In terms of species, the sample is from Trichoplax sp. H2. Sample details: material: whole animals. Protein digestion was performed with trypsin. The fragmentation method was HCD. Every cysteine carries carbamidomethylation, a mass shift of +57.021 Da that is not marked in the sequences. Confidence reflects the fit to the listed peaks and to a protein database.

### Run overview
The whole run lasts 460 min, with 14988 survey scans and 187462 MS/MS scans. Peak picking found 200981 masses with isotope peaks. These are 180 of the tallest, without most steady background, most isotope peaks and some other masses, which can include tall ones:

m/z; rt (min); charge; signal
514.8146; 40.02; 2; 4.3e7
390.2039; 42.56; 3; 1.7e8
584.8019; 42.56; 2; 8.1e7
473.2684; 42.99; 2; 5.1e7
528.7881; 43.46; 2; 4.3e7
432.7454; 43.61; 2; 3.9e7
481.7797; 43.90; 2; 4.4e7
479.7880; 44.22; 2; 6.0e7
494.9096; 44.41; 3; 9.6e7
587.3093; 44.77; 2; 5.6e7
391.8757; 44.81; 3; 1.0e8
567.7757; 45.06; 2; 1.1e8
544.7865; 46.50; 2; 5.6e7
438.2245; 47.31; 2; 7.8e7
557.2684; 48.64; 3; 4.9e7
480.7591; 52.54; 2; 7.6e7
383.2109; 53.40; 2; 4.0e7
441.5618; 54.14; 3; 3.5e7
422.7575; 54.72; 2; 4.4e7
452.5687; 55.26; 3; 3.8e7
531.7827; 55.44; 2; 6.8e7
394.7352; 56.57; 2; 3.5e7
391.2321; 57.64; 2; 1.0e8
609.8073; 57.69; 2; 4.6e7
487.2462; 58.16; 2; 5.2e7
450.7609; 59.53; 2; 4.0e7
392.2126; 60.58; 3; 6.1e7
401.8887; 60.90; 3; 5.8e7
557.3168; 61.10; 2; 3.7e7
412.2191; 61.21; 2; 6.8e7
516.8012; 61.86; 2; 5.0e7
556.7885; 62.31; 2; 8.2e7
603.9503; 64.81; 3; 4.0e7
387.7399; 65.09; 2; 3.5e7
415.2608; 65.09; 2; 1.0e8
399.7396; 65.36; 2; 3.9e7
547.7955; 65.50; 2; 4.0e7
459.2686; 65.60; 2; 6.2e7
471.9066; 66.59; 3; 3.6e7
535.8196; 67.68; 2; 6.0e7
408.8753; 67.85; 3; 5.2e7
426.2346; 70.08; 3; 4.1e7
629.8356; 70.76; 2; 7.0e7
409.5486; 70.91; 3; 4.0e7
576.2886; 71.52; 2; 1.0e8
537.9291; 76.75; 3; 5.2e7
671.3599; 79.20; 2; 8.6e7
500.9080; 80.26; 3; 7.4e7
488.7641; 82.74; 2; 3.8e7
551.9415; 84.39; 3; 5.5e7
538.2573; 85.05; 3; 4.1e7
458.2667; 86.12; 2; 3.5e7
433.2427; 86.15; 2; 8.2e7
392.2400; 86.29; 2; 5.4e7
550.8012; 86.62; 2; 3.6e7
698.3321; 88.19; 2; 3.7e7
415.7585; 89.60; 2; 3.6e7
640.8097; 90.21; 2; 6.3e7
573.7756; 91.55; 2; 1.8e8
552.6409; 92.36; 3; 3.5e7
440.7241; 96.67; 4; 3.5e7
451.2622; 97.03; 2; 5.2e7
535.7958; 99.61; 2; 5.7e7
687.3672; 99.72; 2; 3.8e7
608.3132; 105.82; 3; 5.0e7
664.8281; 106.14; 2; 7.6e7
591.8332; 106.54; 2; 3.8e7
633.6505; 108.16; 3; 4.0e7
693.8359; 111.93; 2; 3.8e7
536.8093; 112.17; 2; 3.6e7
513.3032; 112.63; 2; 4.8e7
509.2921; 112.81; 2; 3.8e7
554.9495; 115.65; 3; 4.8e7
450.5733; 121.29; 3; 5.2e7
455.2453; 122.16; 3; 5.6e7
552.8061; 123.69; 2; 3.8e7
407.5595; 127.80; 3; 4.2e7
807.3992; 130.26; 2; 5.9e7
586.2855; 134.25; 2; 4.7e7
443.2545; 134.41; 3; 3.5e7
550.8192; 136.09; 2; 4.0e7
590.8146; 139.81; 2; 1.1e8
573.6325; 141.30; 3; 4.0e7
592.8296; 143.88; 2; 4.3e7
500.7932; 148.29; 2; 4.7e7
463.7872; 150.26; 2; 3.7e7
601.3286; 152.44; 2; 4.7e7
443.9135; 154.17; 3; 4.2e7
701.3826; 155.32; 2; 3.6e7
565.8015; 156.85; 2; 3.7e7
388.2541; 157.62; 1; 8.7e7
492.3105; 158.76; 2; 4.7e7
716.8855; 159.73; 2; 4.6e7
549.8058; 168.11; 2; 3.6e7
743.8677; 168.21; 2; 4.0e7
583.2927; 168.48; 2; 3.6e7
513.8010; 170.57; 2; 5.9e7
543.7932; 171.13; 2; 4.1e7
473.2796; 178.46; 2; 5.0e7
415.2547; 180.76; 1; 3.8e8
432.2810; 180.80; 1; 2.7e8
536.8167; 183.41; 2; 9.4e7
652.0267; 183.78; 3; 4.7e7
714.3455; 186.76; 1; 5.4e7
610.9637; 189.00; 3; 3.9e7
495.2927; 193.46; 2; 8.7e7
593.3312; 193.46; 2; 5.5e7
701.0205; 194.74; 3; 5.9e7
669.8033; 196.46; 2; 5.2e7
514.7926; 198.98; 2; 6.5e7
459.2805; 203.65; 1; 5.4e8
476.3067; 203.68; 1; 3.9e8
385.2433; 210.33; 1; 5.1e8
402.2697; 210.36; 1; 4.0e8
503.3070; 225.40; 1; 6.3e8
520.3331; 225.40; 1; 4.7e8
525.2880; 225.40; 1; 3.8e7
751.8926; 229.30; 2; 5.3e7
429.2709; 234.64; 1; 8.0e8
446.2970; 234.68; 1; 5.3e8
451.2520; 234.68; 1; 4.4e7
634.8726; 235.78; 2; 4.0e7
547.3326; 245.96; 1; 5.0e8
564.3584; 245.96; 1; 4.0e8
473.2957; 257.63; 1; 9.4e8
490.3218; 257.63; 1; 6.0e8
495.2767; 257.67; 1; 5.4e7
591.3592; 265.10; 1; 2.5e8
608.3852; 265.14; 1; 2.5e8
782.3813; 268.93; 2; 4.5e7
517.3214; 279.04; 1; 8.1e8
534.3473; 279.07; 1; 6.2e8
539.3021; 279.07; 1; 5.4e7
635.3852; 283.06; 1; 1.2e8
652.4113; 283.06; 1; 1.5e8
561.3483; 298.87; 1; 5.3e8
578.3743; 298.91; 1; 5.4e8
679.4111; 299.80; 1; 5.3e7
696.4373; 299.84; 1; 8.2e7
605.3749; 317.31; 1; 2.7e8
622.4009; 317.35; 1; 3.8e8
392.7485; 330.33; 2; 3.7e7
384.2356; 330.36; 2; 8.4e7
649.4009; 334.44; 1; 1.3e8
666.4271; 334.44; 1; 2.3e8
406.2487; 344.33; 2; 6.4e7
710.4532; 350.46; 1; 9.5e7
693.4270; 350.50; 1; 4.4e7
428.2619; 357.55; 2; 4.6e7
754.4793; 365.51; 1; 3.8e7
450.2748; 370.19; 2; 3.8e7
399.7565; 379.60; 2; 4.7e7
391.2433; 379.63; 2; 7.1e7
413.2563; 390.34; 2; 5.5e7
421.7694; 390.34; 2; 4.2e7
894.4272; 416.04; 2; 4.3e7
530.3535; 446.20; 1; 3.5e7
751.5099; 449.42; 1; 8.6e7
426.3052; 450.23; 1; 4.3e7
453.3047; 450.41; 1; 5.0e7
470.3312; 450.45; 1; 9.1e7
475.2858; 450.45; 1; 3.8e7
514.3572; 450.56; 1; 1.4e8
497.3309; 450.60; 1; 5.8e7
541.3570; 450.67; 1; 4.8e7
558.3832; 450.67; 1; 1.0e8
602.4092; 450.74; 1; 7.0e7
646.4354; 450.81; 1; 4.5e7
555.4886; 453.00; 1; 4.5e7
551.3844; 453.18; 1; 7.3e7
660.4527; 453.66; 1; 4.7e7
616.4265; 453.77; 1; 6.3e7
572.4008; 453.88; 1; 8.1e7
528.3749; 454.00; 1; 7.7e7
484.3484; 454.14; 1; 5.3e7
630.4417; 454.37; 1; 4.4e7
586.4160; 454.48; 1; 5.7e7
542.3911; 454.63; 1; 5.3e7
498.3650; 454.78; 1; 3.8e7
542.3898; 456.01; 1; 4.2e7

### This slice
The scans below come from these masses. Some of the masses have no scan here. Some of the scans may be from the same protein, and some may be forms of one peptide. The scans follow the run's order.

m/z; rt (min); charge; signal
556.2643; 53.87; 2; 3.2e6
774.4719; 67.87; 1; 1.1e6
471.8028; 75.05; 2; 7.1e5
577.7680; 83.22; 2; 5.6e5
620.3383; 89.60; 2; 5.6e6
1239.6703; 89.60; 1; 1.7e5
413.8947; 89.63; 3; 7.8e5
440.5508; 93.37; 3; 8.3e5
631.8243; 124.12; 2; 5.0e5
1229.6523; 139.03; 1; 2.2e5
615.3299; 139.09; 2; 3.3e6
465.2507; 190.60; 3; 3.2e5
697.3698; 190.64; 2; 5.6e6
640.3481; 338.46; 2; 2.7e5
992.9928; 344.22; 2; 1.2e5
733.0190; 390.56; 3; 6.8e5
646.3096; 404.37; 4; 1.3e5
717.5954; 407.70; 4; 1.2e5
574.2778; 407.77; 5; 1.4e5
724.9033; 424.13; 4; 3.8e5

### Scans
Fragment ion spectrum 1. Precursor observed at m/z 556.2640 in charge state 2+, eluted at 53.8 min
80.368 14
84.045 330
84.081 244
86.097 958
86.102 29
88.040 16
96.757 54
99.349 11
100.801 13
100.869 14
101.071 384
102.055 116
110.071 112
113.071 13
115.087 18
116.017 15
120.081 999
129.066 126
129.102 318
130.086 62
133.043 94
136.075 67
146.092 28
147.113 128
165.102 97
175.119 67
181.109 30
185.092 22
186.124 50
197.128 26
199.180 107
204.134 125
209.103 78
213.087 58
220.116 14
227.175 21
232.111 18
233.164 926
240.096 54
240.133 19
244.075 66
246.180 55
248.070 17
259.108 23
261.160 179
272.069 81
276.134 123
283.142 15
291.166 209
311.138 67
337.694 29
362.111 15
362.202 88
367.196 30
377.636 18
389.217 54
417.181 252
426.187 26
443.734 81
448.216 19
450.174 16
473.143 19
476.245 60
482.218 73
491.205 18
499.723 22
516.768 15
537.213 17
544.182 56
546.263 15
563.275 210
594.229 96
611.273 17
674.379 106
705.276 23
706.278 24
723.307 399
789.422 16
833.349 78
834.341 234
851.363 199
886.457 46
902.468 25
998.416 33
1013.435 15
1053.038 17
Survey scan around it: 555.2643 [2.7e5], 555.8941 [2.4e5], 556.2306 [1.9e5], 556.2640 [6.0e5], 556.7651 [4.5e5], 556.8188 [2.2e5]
Fragment assignments: y1 (147.113), y2 (204.134), y3 (291.166), y4 (362.202), y5 (476.245), y6 (563.275), y7 (723.307), y8 (851.363), y8²⁺ (426.187), y9²⁺ (499.723), b2 (261.160), b3 (389.217), y1-H2O (129.102), y1-NH3 (130.086), y2-H2O (186.124), y7-NH3 (706.278), y8-H2O (833.349), y8-NH3 (834.341), y8-H2O²⁺ (417.181), y9-NH3²⁺ (491.205), a2 (233.164), internal CS (248.070), internal FQ (276.134), internal CSN (362.111), immonium Q-NH3 (84.045), immonium K-NH3 (84.081), immonium L/I (86.097), immonium Q (101.071), immonium F (120.081), immonium C(cam) (133.043)
Putative IDs:
1. LFQCSNASGK	very strong, 99%
From: HP domain-containing protein (TRIADDRAFT_29352, B3S5C5, Trichoplax adhaerens)

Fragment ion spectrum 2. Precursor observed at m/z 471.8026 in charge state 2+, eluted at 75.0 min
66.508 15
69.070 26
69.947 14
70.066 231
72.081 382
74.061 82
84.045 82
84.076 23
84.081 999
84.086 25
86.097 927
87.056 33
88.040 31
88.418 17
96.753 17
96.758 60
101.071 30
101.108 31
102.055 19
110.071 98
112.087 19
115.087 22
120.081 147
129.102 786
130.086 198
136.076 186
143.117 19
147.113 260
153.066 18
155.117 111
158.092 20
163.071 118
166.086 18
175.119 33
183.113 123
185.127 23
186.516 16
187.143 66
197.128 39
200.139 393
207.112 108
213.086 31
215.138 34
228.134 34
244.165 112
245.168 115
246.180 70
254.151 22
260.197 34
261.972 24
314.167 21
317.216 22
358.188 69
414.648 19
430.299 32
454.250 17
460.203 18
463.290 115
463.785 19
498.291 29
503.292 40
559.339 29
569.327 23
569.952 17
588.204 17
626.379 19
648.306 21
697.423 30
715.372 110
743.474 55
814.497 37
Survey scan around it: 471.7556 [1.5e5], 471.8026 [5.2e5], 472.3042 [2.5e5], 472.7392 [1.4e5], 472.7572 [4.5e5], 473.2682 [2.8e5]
Fragment assignments: y1 (147.113), y2 (246.180), y3 (317.216), y4 (430.299), y5 (559.339), y7 (743.474), y8 (814.497), b2 (200.139), b6 (626.379), b7 (697.423), y1-H2O (129.102), y1-NH3 (130.086), b2-NH3 (183.113), b3-NH3 (254.151), a1 (101.108), precursor-NH3²⁺ (463.290), internal ALE (314.167), immonium V (72.081), immonium E-H2O (84.045), immonium K-NH3 (84.081), immonium L/I (86.097), immonium E (102.055)
Putative IDs:
1. KAALELAVK	very strong, 99%
From: HP domain-containing protein (TRIADDRAFT_29352, B3S5C5, Trichoplax adhaerens)

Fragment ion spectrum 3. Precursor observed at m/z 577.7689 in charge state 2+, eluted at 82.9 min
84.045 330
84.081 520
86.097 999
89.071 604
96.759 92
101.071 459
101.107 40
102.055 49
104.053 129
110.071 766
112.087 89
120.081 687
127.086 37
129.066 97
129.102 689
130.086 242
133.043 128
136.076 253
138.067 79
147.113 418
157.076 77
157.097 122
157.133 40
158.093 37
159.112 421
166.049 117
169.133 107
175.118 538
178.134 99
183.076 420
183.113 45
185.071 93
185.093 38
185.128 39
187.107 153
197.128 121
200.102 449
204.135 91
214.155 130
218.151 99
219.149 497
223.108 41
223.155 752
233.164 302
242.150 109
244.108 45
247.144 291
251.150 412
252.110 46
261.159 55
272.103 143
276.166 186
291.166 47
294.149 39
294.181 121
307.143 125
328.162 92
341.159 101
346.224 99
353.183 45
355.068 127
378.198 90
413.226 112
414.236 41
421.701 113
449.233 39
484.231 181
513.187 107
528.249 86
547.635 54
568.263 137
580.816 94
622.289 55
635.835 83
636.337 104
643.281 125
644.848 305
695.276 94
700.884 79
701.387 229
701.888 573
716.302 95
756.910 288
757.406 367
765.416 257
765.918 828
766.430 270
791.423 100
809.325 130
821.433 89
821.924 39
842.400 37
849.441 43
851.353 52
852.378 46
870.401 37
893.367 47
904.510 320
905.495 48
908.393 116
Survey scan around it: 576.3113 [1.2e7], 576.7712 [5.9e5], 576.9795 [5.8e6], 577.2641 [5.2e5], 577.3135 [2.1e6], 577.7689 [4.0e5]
Fragment assignments: y1 (175.118), y2 (276.166), y7 (809.325), y8 (908.393), b2 (247.144), y1-NH3 (158.093), a2 (219.149), immonium R-NH3 (112.087), immonium F (120.081)
Putative IDs:
1. VFVDTDSDTR	strong, 90%
From: Uridine kinase (TRIADDRAFT_20888, B3RNF1, Trichoplax adhaerens)
Probable second peptide in the scan: HILTQLASSGK (2+), giving y1 (147.113), y2 (204.135), b2 (251.150), y3 (291.166), y4 (378.198), y5 (449.233), y8 (791.423), y9 (904.510)

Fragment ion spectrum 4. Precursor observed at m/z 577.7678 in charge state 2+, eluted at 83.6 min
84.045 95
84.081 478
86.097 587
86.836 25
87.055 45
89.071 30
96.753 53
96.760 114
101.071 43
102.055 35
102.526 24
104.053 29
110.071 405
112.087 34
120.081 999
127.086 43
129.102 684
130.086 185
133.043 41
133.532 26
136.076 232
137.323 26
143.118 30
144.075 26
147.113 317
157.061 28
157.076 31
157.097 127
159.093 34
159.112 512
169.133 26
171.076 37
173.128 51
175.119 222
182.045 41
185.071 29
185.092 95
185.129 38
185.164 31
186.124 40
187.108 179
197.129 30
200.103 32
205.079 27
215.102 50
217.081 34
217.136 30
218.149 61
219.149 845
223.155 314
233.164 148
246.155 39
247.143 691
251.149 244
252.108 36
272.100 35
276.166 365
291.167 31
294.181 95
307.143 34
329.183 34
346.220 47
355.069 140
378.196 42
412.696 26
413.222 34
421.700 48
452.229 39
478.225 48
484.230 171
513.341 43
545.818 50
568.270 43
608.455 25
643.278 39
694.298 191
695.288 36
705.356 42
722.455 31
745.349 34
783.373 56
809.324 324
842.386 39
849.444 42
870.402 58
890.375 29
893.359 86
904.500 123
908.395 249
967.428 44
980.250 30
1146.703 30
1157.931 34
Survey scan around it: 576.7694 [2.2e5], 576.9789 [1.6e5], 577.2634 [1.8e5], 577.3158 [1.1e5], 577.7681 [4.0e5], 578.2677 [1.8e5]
The same precursor as scan 3. The peaks in common include that scan's b2, y1, y2, y7 and y8.
Fragment assignments: y1 (175.119), y2 (276.166), y4 (478.225), y6 (694.298), y7 (809.324), y8 (908.395), b2 (247.143), y8-H2O (890.375), a2 (219.149), immonium R-NH3 (112.087), immonium F (120.081)
Putative IDs:
1. VFVDTDSDTR	very strong, 99%
From: Uridine kinase (TRIADDRAFT_20888, B3RNF1, Trichoplax adhaerens)

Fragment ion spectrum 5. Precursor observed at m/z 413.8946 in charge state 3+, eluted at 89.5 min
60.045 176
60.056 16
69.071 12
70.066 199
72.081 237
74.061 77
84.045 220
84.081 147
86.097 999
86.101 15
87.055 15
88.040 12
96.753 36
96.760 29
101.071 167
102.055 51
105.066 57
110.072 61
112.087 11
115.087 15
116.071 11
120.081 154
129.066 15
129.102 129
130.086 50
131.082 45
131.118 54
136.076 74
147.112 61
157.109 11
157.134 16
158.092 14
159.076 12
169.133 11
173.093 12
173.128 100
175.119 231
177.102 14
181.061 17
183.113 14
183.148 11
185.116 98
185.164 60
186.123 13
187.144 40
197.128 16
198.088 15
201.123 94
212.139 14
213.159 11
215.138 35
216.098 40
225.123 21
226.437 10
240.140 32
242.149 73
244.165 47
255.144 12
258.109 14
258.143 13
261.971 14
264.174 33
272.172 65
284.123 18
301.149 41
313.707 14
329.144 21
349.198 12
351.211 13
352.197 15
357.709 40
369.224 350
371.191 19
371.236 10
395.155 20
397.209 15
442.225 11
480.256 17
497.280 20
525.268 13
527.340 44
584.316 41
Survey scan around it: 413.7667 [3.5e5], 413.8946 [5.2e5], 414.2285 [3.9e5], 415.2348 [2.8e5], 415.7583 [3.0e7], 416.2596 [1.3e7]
Fragment assignments: y1 (175.119), y2 (272.172), y3 (369.224), y3²⁺ (185.116), y4 (497.280), y5 (584.316), y6²⁺ (349.198), b2 (242.149), b3 (371.191), b4 (442.225), y1-H2O (157.109), y1-NH3 (158.092), y2-NH3 (255.144), y3-H2O (351.211), y3-NH3 (352.197), y4-NH3 (480.256), b2-NH3 (225.123), b5-H2O (525.268), internal AT (173.093), internal LS-CO (173.128), internal LS-H2O (183.113), internal TL-CO (187.144), internal TL-H2O (197.128), internal SQ-H2O (198.088), internal LS (201.123), internal TL (215.138), internal SQ (216.098), internal QE (258.109), internal QEA (329.144), immonium S (60.045), immonium P (70.066), immonium T (74.061), immonium E-H2O (84.045), immonium L/I (86.097), immonium Q (101.071), immonium E (102.055), immonium R-NH3 (112.087)
Putative IDs:
1. LQEATLSQPPR	very strong, 99%
From: HP domain-containing protein (TRIADDRAFT_29352, B3S5C5, Trichoplax adhaerens)

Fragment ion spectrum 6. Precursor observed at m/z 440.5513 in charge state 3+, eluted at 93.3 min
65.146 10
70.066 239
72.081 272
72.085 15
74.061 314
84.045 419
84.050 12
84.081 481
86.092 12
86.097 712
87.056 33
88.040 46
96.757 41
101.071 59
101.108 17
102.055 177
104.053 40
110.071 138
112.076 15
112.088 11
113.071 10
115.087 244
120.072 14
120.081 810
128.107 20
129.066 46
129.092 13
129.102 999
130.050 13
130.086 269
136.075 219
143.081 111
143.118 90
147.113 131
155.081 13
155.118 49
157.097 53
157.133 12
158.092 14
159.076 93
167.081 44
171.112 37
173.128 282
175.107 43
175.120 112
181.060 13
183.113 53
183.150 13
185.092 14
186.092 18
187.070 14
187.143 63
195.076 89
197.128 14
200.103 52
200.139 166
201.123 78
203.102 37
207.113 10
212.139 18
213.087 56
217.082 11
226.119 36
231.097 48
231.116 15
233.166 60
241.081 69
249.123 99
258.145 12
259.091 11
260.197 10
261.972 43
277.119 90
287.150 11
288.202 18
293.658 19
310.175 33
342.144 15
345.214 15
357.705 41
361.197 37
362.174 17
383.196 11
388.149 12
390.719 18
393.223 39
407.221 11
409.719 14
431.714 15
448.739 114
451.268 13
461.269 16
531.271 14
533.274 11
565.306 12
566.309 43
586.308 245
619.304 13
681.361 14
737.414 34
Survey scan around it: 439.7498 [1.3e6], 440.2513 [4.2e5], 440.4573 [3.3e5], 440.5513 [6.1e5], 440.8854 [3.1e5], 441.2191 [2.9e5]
Fragment assignments: y1 (175.120), y2 (361.197), y4 (586.308), y4²⁺ (293.658), y5²⁺ (357.705), y6²⁺ (393.223), b2 (259.091), y1-NH3 (158.092), y7-H2O²⁺ (448.739), b2-H2O (241.081), b3-H2O (388.149), a1 (102.055), a2 (231.097), immonium P (70.066), immonium E-H2O (84.045), immonium K-NH3 (84.081), immonium Q (101.071), immonium K (101.108), immonium R-NH3 (112.088), immonium F (120.081)
Putative IDs:
1. EEFEAKPQWR	very strong, 99%
From: HP domain-containing protein (TRIADDRAFT_29352, B3S5C5, Trichoplax adhaerens)

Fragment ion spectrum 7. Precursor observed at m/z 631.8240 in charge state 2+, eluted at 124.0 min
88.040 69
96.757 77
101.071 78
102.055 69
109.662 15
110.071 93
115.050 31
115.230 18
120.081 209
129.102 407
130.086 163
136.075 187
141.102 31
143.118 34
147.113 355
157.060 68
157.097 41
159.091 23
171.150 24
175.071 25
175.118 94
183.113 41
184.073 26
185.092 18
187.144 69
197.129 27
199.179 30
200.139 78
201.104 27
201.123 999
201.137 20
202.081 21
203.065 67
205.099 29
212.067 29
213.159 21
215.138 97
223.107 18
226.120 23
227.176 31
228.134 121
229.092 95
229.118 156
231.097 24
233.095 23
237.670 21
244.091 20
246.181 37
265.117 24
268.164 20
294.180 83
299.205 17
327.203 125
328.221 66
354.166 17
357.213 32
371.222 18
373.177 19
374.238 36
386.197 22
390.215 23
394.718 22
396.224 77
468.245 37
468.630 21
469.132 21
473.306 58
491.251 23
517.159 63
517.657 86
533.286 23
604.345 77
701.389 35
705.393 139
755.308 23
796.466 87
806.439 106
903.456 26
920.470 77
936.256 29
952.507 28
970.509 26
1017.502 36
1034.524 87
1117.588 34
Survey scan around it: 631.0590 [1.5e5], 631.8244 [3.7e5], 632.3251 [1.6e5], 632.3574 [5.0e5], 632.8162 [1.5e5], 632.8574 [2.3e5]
Fragment assignments: y1 (147.113), y2 (246.181), y3 (374.238), y4 (473.306), y5 (604.345), y6 (705.393), y7 (806.439), y9 (1034.524), b2 (229.118), y1-H2O (129.102), y1-NH3 (130.086), y3-NH3 (357.213), y7-H2O²⁺ (394.718), y8-NH3 (903.456), y9-NH3 (1017.502), a1 (88.040), a2 (201.123), internal IN-CO (200.139), internal TM-CO (205.099), internal IN (228.134), internal NN (229.092), internal TM (233.095), internal VQV (327.203), immonium Q (101.071)
Putative IDs:
1. DINNTTMVQVK	very strong, 99%
From: HP domain-containing protein (TRIADDRAFT_29352, B3S5C5, Trichoplax adhaerens)

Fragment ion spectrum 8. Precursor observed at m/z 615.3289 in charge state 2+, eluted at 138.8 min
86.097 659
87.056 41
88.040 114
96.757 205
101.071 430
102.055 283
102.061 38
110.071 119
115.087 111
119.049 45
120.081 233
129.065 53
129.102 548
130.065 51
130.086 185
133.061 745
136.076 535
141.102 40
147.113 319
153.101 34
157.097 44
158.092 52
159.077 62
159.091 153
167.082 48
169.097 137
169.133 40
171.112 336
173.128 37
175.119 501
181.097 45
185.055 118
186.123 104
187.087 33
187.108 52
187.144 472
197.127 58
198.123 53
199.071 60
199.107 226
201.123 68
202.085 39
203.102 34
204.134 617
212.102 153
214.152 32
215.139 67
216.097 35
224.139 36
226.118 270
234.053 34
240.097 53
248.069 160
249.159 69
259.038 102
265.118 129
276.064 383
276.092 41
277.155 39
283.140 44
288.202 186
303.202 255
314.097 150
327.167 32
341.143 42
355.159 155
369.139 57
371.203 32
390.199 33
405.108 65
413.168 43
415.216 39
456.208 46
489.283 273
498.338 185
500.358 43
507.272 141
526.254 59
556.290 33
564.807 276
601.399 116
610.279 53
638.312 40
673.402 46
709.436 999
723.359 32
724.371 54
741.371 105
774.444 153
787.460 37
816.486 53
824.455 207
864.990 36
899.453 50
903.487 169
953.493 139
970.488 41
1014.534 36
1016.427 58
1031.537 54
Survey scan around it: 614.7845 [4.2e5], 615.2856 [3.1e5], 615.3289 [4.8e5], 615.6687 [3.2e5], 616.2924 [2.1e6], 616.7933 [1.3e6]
Fragment assignments: y1 (147.113), y2 (204.134), y3 (303.202), y4 (489.283), y6 (673.402), y7 (774.444), y8 (903.487), y9 (1031.537), y10²⁺ (564.807), b2 (199.107), b3 (327.167), b4 (456.208), b7 (741.371), y1-H2O (129.102), y1-NH3 (130.086), y2-H2O (186.123), y2-NH3 (187.108), y9-NH3 (1014.534), y9-H2O²⁺ (507.272), y10-NH3²⁺ (556.290), b2-H2O (181.097), b6-H2O (610.279), b7-H2O (723.359), a2 (171.112), internal PQE (355.159), internal ETAI (415.216), immonium L/I (86.097), immonium Q (101.071), immonium E (102.055), immonium W (159.091)
Putative IDs:
1. TPQETAIWVGK	very strong, 99%
From: HP domain-containing protein (TRIADDRAFT_29352, B3S5C5, Trichoplax adhaerens)
Probable second peptide in the scan: DCEDPNPLIR (2+), giving y1 (175.119), b2 (276.064), y2 (288.202), b3 (405.108), y4 (498.338), y6 (709.436), y7 (824.455)

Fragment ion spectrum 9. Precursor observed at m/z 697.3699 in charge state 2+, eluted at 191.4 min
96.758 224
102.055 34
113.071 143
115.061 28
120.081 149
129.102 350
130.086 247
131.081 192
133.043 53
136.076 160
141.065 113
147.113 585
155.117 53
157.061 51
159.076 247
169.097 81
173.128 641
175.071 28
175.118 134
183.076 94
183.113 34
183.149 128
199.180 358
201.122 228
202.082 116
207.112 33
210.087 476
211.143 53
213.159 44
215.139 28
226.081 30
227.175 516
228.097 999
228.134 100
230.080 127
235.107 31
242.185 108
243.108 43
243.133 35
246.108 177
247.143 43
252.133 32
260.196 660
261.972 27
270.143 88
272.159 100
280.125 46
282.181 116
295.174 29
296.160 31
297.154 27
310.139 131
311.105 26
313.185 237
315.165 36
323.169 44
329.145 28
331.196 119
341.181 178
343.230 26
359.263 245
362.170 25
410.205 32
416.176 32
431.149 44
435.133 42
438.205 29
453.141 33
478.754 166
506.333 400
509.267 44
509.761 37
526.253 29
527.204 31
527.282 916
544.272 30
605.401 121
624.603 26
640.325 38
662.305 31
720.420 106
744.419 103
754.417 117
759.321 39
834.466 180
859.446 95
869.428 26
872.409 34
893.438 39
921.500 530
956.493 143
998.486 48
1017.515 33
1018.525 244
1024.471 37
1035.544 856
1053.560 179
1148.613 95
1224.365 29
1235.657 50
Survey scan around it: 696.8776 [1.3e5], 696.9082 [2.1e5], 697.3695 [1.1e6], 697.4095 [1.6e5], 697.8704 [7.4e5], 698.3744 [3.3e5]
Fragment assignments: y1 (147.113), y2 (260.196), y3 (359.263), y4 (506.333), y5 (605.401), y6 (720.420), y7 (834.466), y8 (921.500), y9 (1035.544), y11 (1235.657), b2 (159.076), b3 (246.108), y1-H2O (129.102), y1-NH3 (130.086), y2-H2O (242.185), y9-NH3 (1018.525), y9-H2O²⁺ (509.267), y9-NH3²⁺ (509.761), b2-H2O (141.065), b3-H2O (228.097), b4-H2O (341.181), a2 (131.081), internal SS-H2O (157.061), internal SL-CO (173.128), internal SS (175.071), internal SL-H2O (183.113), internal SL (201.122), internal NS (202.082), internal VL (213.159), internal LN (228.134), internal VF (247.143), internal SLN-H2O (297.154), internal SLN (315.165), internal NDV (329.145), internal DVF (362.170), internal SNDV (416.176), internal NSND (431.149), immonium F (120.081)
Putative IDs:
1. ASSLNSNDVFVLK	very strong, 99%
From: HP domain-containing protein (TRIADDRAFT_29352, B3S5C5, Trichoplax adhaerens)

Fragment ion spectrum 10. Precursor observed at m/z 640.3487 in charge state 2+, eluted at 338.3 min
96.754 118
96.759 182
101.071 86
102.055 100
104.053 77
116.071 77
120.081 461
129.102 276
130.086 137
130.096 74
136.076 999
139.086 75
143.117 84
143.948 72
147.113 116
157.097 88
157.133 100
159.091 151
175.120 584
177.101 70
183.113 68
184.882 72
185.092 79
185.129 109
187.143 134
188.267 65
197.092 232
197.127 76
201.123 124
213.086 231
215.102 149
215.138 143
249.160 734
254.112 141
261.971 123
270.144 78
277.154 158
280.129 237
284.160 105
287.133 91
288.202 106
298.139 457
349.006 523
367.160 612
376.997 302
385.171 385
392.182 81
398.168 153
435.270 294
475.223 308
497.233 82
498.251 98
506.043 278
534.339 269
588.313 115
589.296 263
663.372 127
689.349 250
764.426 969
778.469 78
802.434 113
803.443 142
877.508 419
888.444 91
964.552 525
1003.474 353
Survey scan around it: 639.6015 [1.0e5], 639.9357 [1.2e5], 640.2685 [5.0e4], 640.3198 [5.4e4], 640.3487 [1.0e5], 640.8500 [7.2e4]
Fragment assignments: y1 (175.120), y2 (288.202), y3 (435.270), y4 (534.339), y5 (663.372), y6 (764.426), y7 (877.508), y8 (964.552), b2 (215.102), b2-H2O (197.092), b3-H2O (298.139), b4-H2O (385.171), b5-H2O (498.251), immonium E (102.055), immonium F (120.081)
Putative IDs:
1. [+42.0106]-ATTSLTEVFLR	very strong, 99%
From: t-SNARE coiled-coil homology domain-containing protein (TRIADDRAFT_52504, B3RIS0, Trichoplax adhaerens)

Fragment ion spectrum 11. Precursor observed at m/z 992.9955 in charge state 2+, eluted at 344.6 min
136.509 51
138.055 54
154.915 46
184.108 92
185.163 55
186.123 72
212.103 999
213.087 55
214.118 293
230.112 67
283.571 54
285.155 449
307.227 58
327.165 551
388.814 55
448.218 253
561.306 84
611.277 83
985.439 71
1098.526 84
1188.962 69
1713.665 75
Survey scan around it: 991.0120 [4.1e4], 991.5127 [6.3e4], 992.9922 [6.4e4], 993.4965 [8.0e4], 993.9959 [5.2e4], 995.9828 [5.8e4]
Fragment assignments: y2 (230.112), y3 (327.165), b2 (214.118), b3 (285.155), b4 (448.218), b5 (561.306), y2-H2O (212.103), y2-NH3 (213.087), a2 (186.123)
Putative IDs:
1. NVAYLPNGQNVLM[+15.9949]NLPNP at M+1	strong, 85%
From: Prohibitin (TRIADDRAFT_64271, B3S840, Trichoplax adhaerens)

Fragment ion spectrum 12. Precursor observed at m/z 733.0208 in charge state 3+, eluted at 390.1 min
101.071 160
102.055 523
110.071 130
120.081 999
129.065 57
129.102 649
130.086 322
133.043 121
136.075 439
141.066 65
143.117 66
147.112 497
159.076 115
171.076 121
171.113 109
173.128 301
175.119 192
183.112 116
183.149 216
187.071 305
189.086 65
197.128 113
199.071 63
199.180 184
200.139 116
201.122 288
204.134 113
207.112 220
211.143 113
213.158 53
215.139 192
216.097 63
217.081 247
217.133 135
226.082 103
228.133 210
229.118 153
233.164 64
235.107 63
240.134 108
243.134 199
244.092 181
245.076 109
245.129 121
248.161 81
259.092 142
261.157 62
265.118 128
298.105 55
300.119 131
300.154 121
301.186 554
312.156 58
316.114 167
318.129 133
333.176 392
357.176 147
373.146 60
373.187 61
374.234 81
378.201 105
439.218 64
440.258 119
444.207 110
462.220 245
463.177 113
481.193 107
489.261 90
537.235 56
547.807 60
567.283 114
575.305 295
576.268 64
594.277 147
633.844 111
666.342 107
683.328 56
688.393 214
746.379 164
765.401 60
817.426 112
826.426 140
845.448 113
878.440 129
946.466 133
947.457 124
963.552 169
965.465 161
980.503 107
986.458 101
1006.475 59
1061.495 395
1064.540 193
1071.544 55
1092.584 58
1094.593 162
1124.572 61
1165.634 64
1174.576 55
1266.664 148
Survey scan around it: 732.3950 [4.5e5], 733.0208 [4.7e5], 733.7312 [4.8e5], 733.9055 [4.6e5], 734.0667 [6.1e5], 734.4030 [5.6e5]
Fragment assignments: y1 (147.112), y3 (333.176), y4 (462.220), y5 (575.305), y6 (688.393), y7 (817.426), y8 (946.466), y9 (1061.495), y10 (1174.576), b2 (217.081), b3 (318.129), b4 (481.193), b5 (594.277), y1-H2O (129.102), y1-NH3 (130.086), y4-H2O (444.207), b2-H2O (199.071), b3-H2O (300.119), b4-H2O (463.177), b5-H2O (576.268), b7-H2O (746.379), a2 (189.086), internal GEE-H2O (298.105), internal LGE (300.154), internal GEE (316.114), internal TYI (378.201), immonium E (102.055), immonium Y (136.075)
Putative IDs:
1. TDTYILGEEIDEELLEGEK at M+1	strong, 90%
From: Lipocalin/cytosolic fatty-acid binding domain-containing protein (TRIADDRAFT_59085, B3S4H3, Trichoplax adhaerens)
Probable second peptide in the scan: IENIQEVPLVVSDSVESITK (3+), giving b2 (243.134), y2 (248.161), b3 (357.176), b7 (826.426), y8 (878.440), y10 (1064.540)

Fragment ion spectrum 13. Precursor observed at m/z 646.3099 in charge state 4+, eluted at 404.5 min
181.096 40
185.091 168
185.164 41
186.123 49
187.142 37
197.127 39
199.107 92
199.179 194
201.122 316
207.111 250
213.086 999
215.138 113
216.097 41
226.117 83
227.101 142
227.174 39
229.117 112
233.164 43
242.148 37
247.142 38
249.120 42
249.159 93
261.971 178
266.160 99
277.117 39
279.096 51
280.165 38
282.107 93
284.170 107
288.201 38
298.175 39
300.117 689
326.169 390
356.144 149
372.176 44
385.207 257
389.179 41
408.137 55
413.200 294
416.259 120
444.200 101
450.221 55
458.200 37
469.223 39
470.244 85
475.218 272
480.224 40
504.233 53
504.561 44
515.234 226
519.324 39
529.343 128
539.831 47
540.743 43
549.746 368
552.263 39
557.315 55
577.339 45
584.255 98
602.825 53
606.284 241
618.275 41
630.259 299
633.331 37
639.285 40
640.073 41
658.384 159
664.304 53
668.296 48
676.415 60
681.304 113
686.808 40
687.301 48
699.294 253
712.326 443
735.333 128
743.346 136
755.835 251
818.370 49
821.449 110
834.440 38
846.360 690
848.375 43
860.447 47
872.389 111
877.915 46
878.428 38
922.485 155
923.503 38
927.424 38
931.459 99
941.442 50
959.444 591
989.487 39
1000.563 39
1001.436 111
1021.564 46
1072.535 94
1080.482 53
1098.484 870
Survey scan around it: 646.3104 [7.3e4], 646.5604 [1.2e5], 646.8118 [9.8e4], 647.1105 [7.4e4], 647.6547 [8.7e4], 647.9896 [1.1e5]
Fragment assignments: y2 (284.170), y3 (444.200), y4 (515.234), y5 (630.259), y6 (743.346), y6²⁺ (372.176), y7 (872.389), y8 (1001.436), y9 (1098.484), y9²⁺ (549.746), y10²⁺ (606.284), y12²⁺ (712.326), y12³⁺ (475.218), y13²⁺ (755.835), y13³⁺ (504.233), b5 (699.294), b6 (846.360), b7 (959.444), b7²⁺ (480.224), b8 (1072.535), y2-H2O (266.160), y9-H2O (1080.482), y9-H2O²⁺ (540.743), b3-H2O (389.179), b4-NH3²⁺ (277.117), b7-H2O (941.442), a6 (818.370), internal SP (185.091), internal PE-CO (199.107), internal LI-CO (199.179), internal IS (201.122), internal PD (213.086), internal PE (227.101), internal LI (227.174), internal DL (229.117), internal YD (279.096), internal ISP-H2O (280.165), internal SPD-H2O (282.107), internal ISP (298.175), internal SPD (300.117), internal PDL (326.169), internal PEE (356.144), internal DYE (408.137), internal ISPD (413.200), internal LPEE (469.223), internal PDLPE (552.263), internal PEEID (584.255), internal PDLPEE (681.304)
Putative IDs:
1. KYDYEFLISPDLPEEIDACHK	very strong, 99%
From: HP domain-containing protein (TRIADDRAFT_29352, B3S5C5, Trichoplax adhaerens)

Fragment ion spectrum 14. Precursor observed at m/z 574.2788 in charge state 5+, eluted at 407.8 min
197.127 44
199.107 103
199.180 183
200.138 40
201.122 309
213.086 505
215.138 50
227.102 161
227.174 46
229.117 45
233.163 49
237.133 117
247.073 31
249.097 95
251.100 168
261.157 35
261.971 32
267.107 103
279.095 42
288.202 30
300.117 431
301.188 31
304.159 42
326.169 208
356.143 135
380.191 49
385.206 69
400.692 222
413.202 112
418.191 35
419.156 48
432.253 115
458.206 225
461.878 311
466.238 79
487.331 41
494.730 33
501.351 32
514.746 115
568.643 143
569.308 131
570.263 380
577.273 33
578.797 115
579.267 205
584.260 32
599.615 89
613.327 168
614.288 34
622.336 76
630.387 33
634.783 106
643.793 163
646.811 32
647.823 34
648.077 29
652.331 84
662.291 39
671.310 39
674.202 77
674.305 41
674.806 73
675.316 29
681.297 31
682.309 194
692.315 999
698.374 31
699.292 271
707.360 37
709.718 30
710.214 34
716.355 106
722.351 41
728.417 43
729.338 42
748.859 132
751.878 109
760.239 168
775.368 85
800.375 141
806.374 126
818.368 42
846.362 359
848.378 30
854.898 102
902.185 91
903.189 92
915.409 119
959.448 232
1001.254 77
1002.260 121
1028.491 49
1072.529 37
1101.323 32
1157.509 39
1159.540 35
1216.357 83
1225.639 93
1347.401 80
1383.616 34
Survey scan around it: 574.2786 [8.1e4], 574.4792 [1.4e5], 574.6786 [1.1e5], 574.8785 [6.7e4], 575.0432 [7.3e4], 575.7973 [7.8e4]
Relative to scan 13, this peptide measures about 285.15 Da heavier. Recurring here: that scan's b5, b6, b7 and b8. Moved by the same mass: scan 13's y2 to 569.308 (y4 here), y3 to 729.338 (y5 here), y4 to 800.375 (y6 here), y5 to 915.409 (y7 here), y6 to 1028.491 (y8 here).
Fragment assignments: y2 (304.159), y3 (432.253), y4 (569.308), y5 (729.338), y6 (800.375), y6²⁺ (400.692), y7 (915.409), y7²⁺ (458.206), y8 (1028.491), y8²⁺ (514.746), y9²⁺ (579.267), y10²⁺ (643.793), y11 (1383.616), y11²⁺ (692.315), y11³⁺ (461.878), y12²⁺ (748.859), y13²⁺ (806.374), y14²⁺ (854.898), y14³⁺ (570.263), b5 (699.292), b6 (846.362), b7 (959.448), b8 (1072.529), y10-H2O²⁺ (634.783), a6 (818.368), internal PE-CO (199.107), internal LI-CO (199.180), internal IS (201.122), internal PD (213.086), internal PE (227.102), internal LI (227.174), internal DL (229.117), internal FL-CO (233.163), internal YD-CO (251.100), internal FL (261.157), internal YD (279.095), internal SPD (300.117), internal PDL (326.169), internal PEE (356.143), internal ISPD (413.202)
Putative IDs:
1. KYDYEFLISPDLPEEIDACHKER	very strong, 99%
From: HP domain-containing protein (TRIADDRAFT_29352, B3S5C5, Trichoplax adhaerens)

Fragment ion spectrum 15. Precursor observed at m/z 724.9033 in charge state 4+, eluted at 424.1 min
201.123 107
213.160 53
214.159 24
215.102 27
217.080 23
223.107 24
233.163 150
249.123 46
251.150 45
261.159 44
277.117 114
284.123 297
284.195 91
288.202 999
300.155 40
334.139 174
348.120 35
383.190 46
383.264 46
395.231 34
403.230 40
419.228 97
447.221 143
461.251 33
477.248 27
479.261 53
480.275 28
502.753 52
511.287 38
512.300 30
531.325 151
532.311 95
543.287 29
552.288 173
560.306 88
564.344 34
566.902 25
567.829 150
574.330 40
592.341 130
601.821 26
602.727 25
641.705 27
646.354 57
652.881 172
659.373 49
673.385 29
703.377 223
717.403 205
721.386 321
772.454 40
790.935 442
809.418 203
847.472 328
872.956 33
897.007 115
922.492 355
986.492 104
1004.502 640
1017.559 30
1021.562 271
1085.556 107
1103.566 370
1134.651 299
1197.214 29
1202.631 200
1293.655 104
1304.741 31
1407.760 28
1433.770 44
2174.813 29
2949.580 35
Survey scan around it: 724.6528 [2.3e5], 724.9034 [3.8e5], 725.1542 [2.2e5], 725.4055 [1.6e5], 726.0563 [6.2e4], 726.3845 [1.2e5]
Fragment assignments: y2 (288.202), y3 (403.230), y4 (531.325), y5 (646.354), y6 (809.418), y7 (922.492), y8 (1021.562), y8²⁺ (511.287), y9 (1134.651), y9²⁺ (567.829), y11 (1304.741), y11²⁺ (652.881), y12²⁺ (717.403), y13²⁺ (790.935), y14²⁺ (847.472), y15²⁺ (897.007), b4 (479.261), b5 (592.341), b6 (721.386), b9 (1004.502), b9²⁺ (502.753), b10 (1103.566), b10²⁺ (552.288), b11 (1202.631), b11²⁺ (601.821), b4-H2O (461.251), b5-H2O (574.330), b6-H2O (703.377), b9-H2O (986.492), b10-H2O (1085.556), b10-H2O²⁺ (543.287), a2 (201.123), a5 (564.344), internal VI (213.160), internal DV (215.102), internal IF-CO (233.163), internal FE-CO (249.123), internal IH (251.150), internal IF (261.159), internal FE (277.117), internal PAD (284.123), internal GIL (284.195), internal EGI (300.155), internal FEG (334.139), internal PADV (383.190), internal GILV (383.264), internal IFEG (447.221)
Putative IDs:
1. EVIHIEPADVVIFEGILVLYDKDLR at M+1	very strong, 99%
From: Uridine kinase (TRIADDRAFT_20888, B3RNF1, Trichoplax adhaerens)

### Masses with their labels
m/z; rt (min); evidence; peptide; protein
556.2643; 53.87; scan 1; LFQCSNASGK; HP domain-containing protein (B3S5C5)
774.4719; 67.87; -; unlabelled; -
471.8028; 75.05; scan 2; KAALELAVK; HP domain-containing protein (B3S5C5)
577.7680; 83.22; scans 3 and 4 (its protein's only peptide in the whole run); VFVDTDSDTR; Uridine kinase (B3RNF1) (rests on one peptide)
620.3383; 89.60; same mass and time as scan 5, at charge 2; LQEATLSQPPR; HP domain-containing protein (B3S5C5)
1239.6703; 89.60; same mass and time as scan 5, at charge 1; LQEATLSQPPR; HP domain-containing protein (B3S5C5)
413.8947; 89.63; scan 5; LQEATLSQPPR; HP domain-containing protein (B3S5C5)
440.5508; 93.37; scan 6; EEFEAKPQWR; HP domain-containing protein (B3S5C5)
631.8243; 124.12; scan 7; DINNTTMVQVK; HP domain-containing protein (B3S5C5)
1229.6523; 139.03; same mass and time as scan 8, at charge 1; TPQETAIWVGK; HP domain-containing protein (B3S5C5)
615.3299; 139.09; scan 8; TPQETAIWVGK; HP domain-containing protein (B3S5C5)
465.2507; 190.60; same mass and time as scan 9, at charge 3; ASSLNSNDVFVLK; HP domain-containing protein (B3S5C5)
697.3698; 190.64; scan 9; ASSLNSNDVFVLK; HP domain-containing protein (B3S5C5)
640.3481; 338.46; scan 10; [+42.0106]-ATTSLTEVFLR; t-SNARE coiled-coil homology domain-containing protein (B3RIS0)
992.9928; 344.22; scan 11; NVAYLPNGQNVLM[+15.9949]NLPNP at M+1; Prohibitin (B3S840)
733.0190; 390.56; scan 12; TDTYILGEEIDEELLEGEK at M+1; Lipocalin/cytosolic fatty-acid binding domain-containing protein (B3S4H3)
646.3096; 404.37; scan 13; KYDYEFLISPDLPEEIDACHK; HP domain-containing protein (B3S5C5)
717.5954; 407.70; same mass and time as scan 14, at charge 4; KYDYEFLISPDLPEEIDACHKER; HP domain-containing protein (B3S5C5)
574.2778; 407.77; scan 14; KYDYEFLISPDLPEEIDACHKER; HP domain-containing protein (B3S5C5)
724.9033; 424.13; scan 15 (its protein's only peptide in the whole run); EVIHIEPADVVIFEGILVLYDKDLR at M+1; Uridine kinase (B3RNF1) (rests on one peptide)

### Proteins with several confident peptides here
- Scans 1, 2, 5, 6, 7, 8, 9, 13 and 14: 9 peptides of HP domain-containing protein (TRIADDRAFT_29352, B3S5C5, Trichoplax adhaerens). These scans cover residues 529-552, 603-623, 666-674, 684-694, 756-778 and 794-803 of its 814 residues.
- Scans 3, 4 and 15: 2 peptides of Uridine kinase (TRIADDRAFT_20888, B3RNF1, Trichoplax adhaerens). These scans cover residues 108-132 and 139-148 of its 238 residues.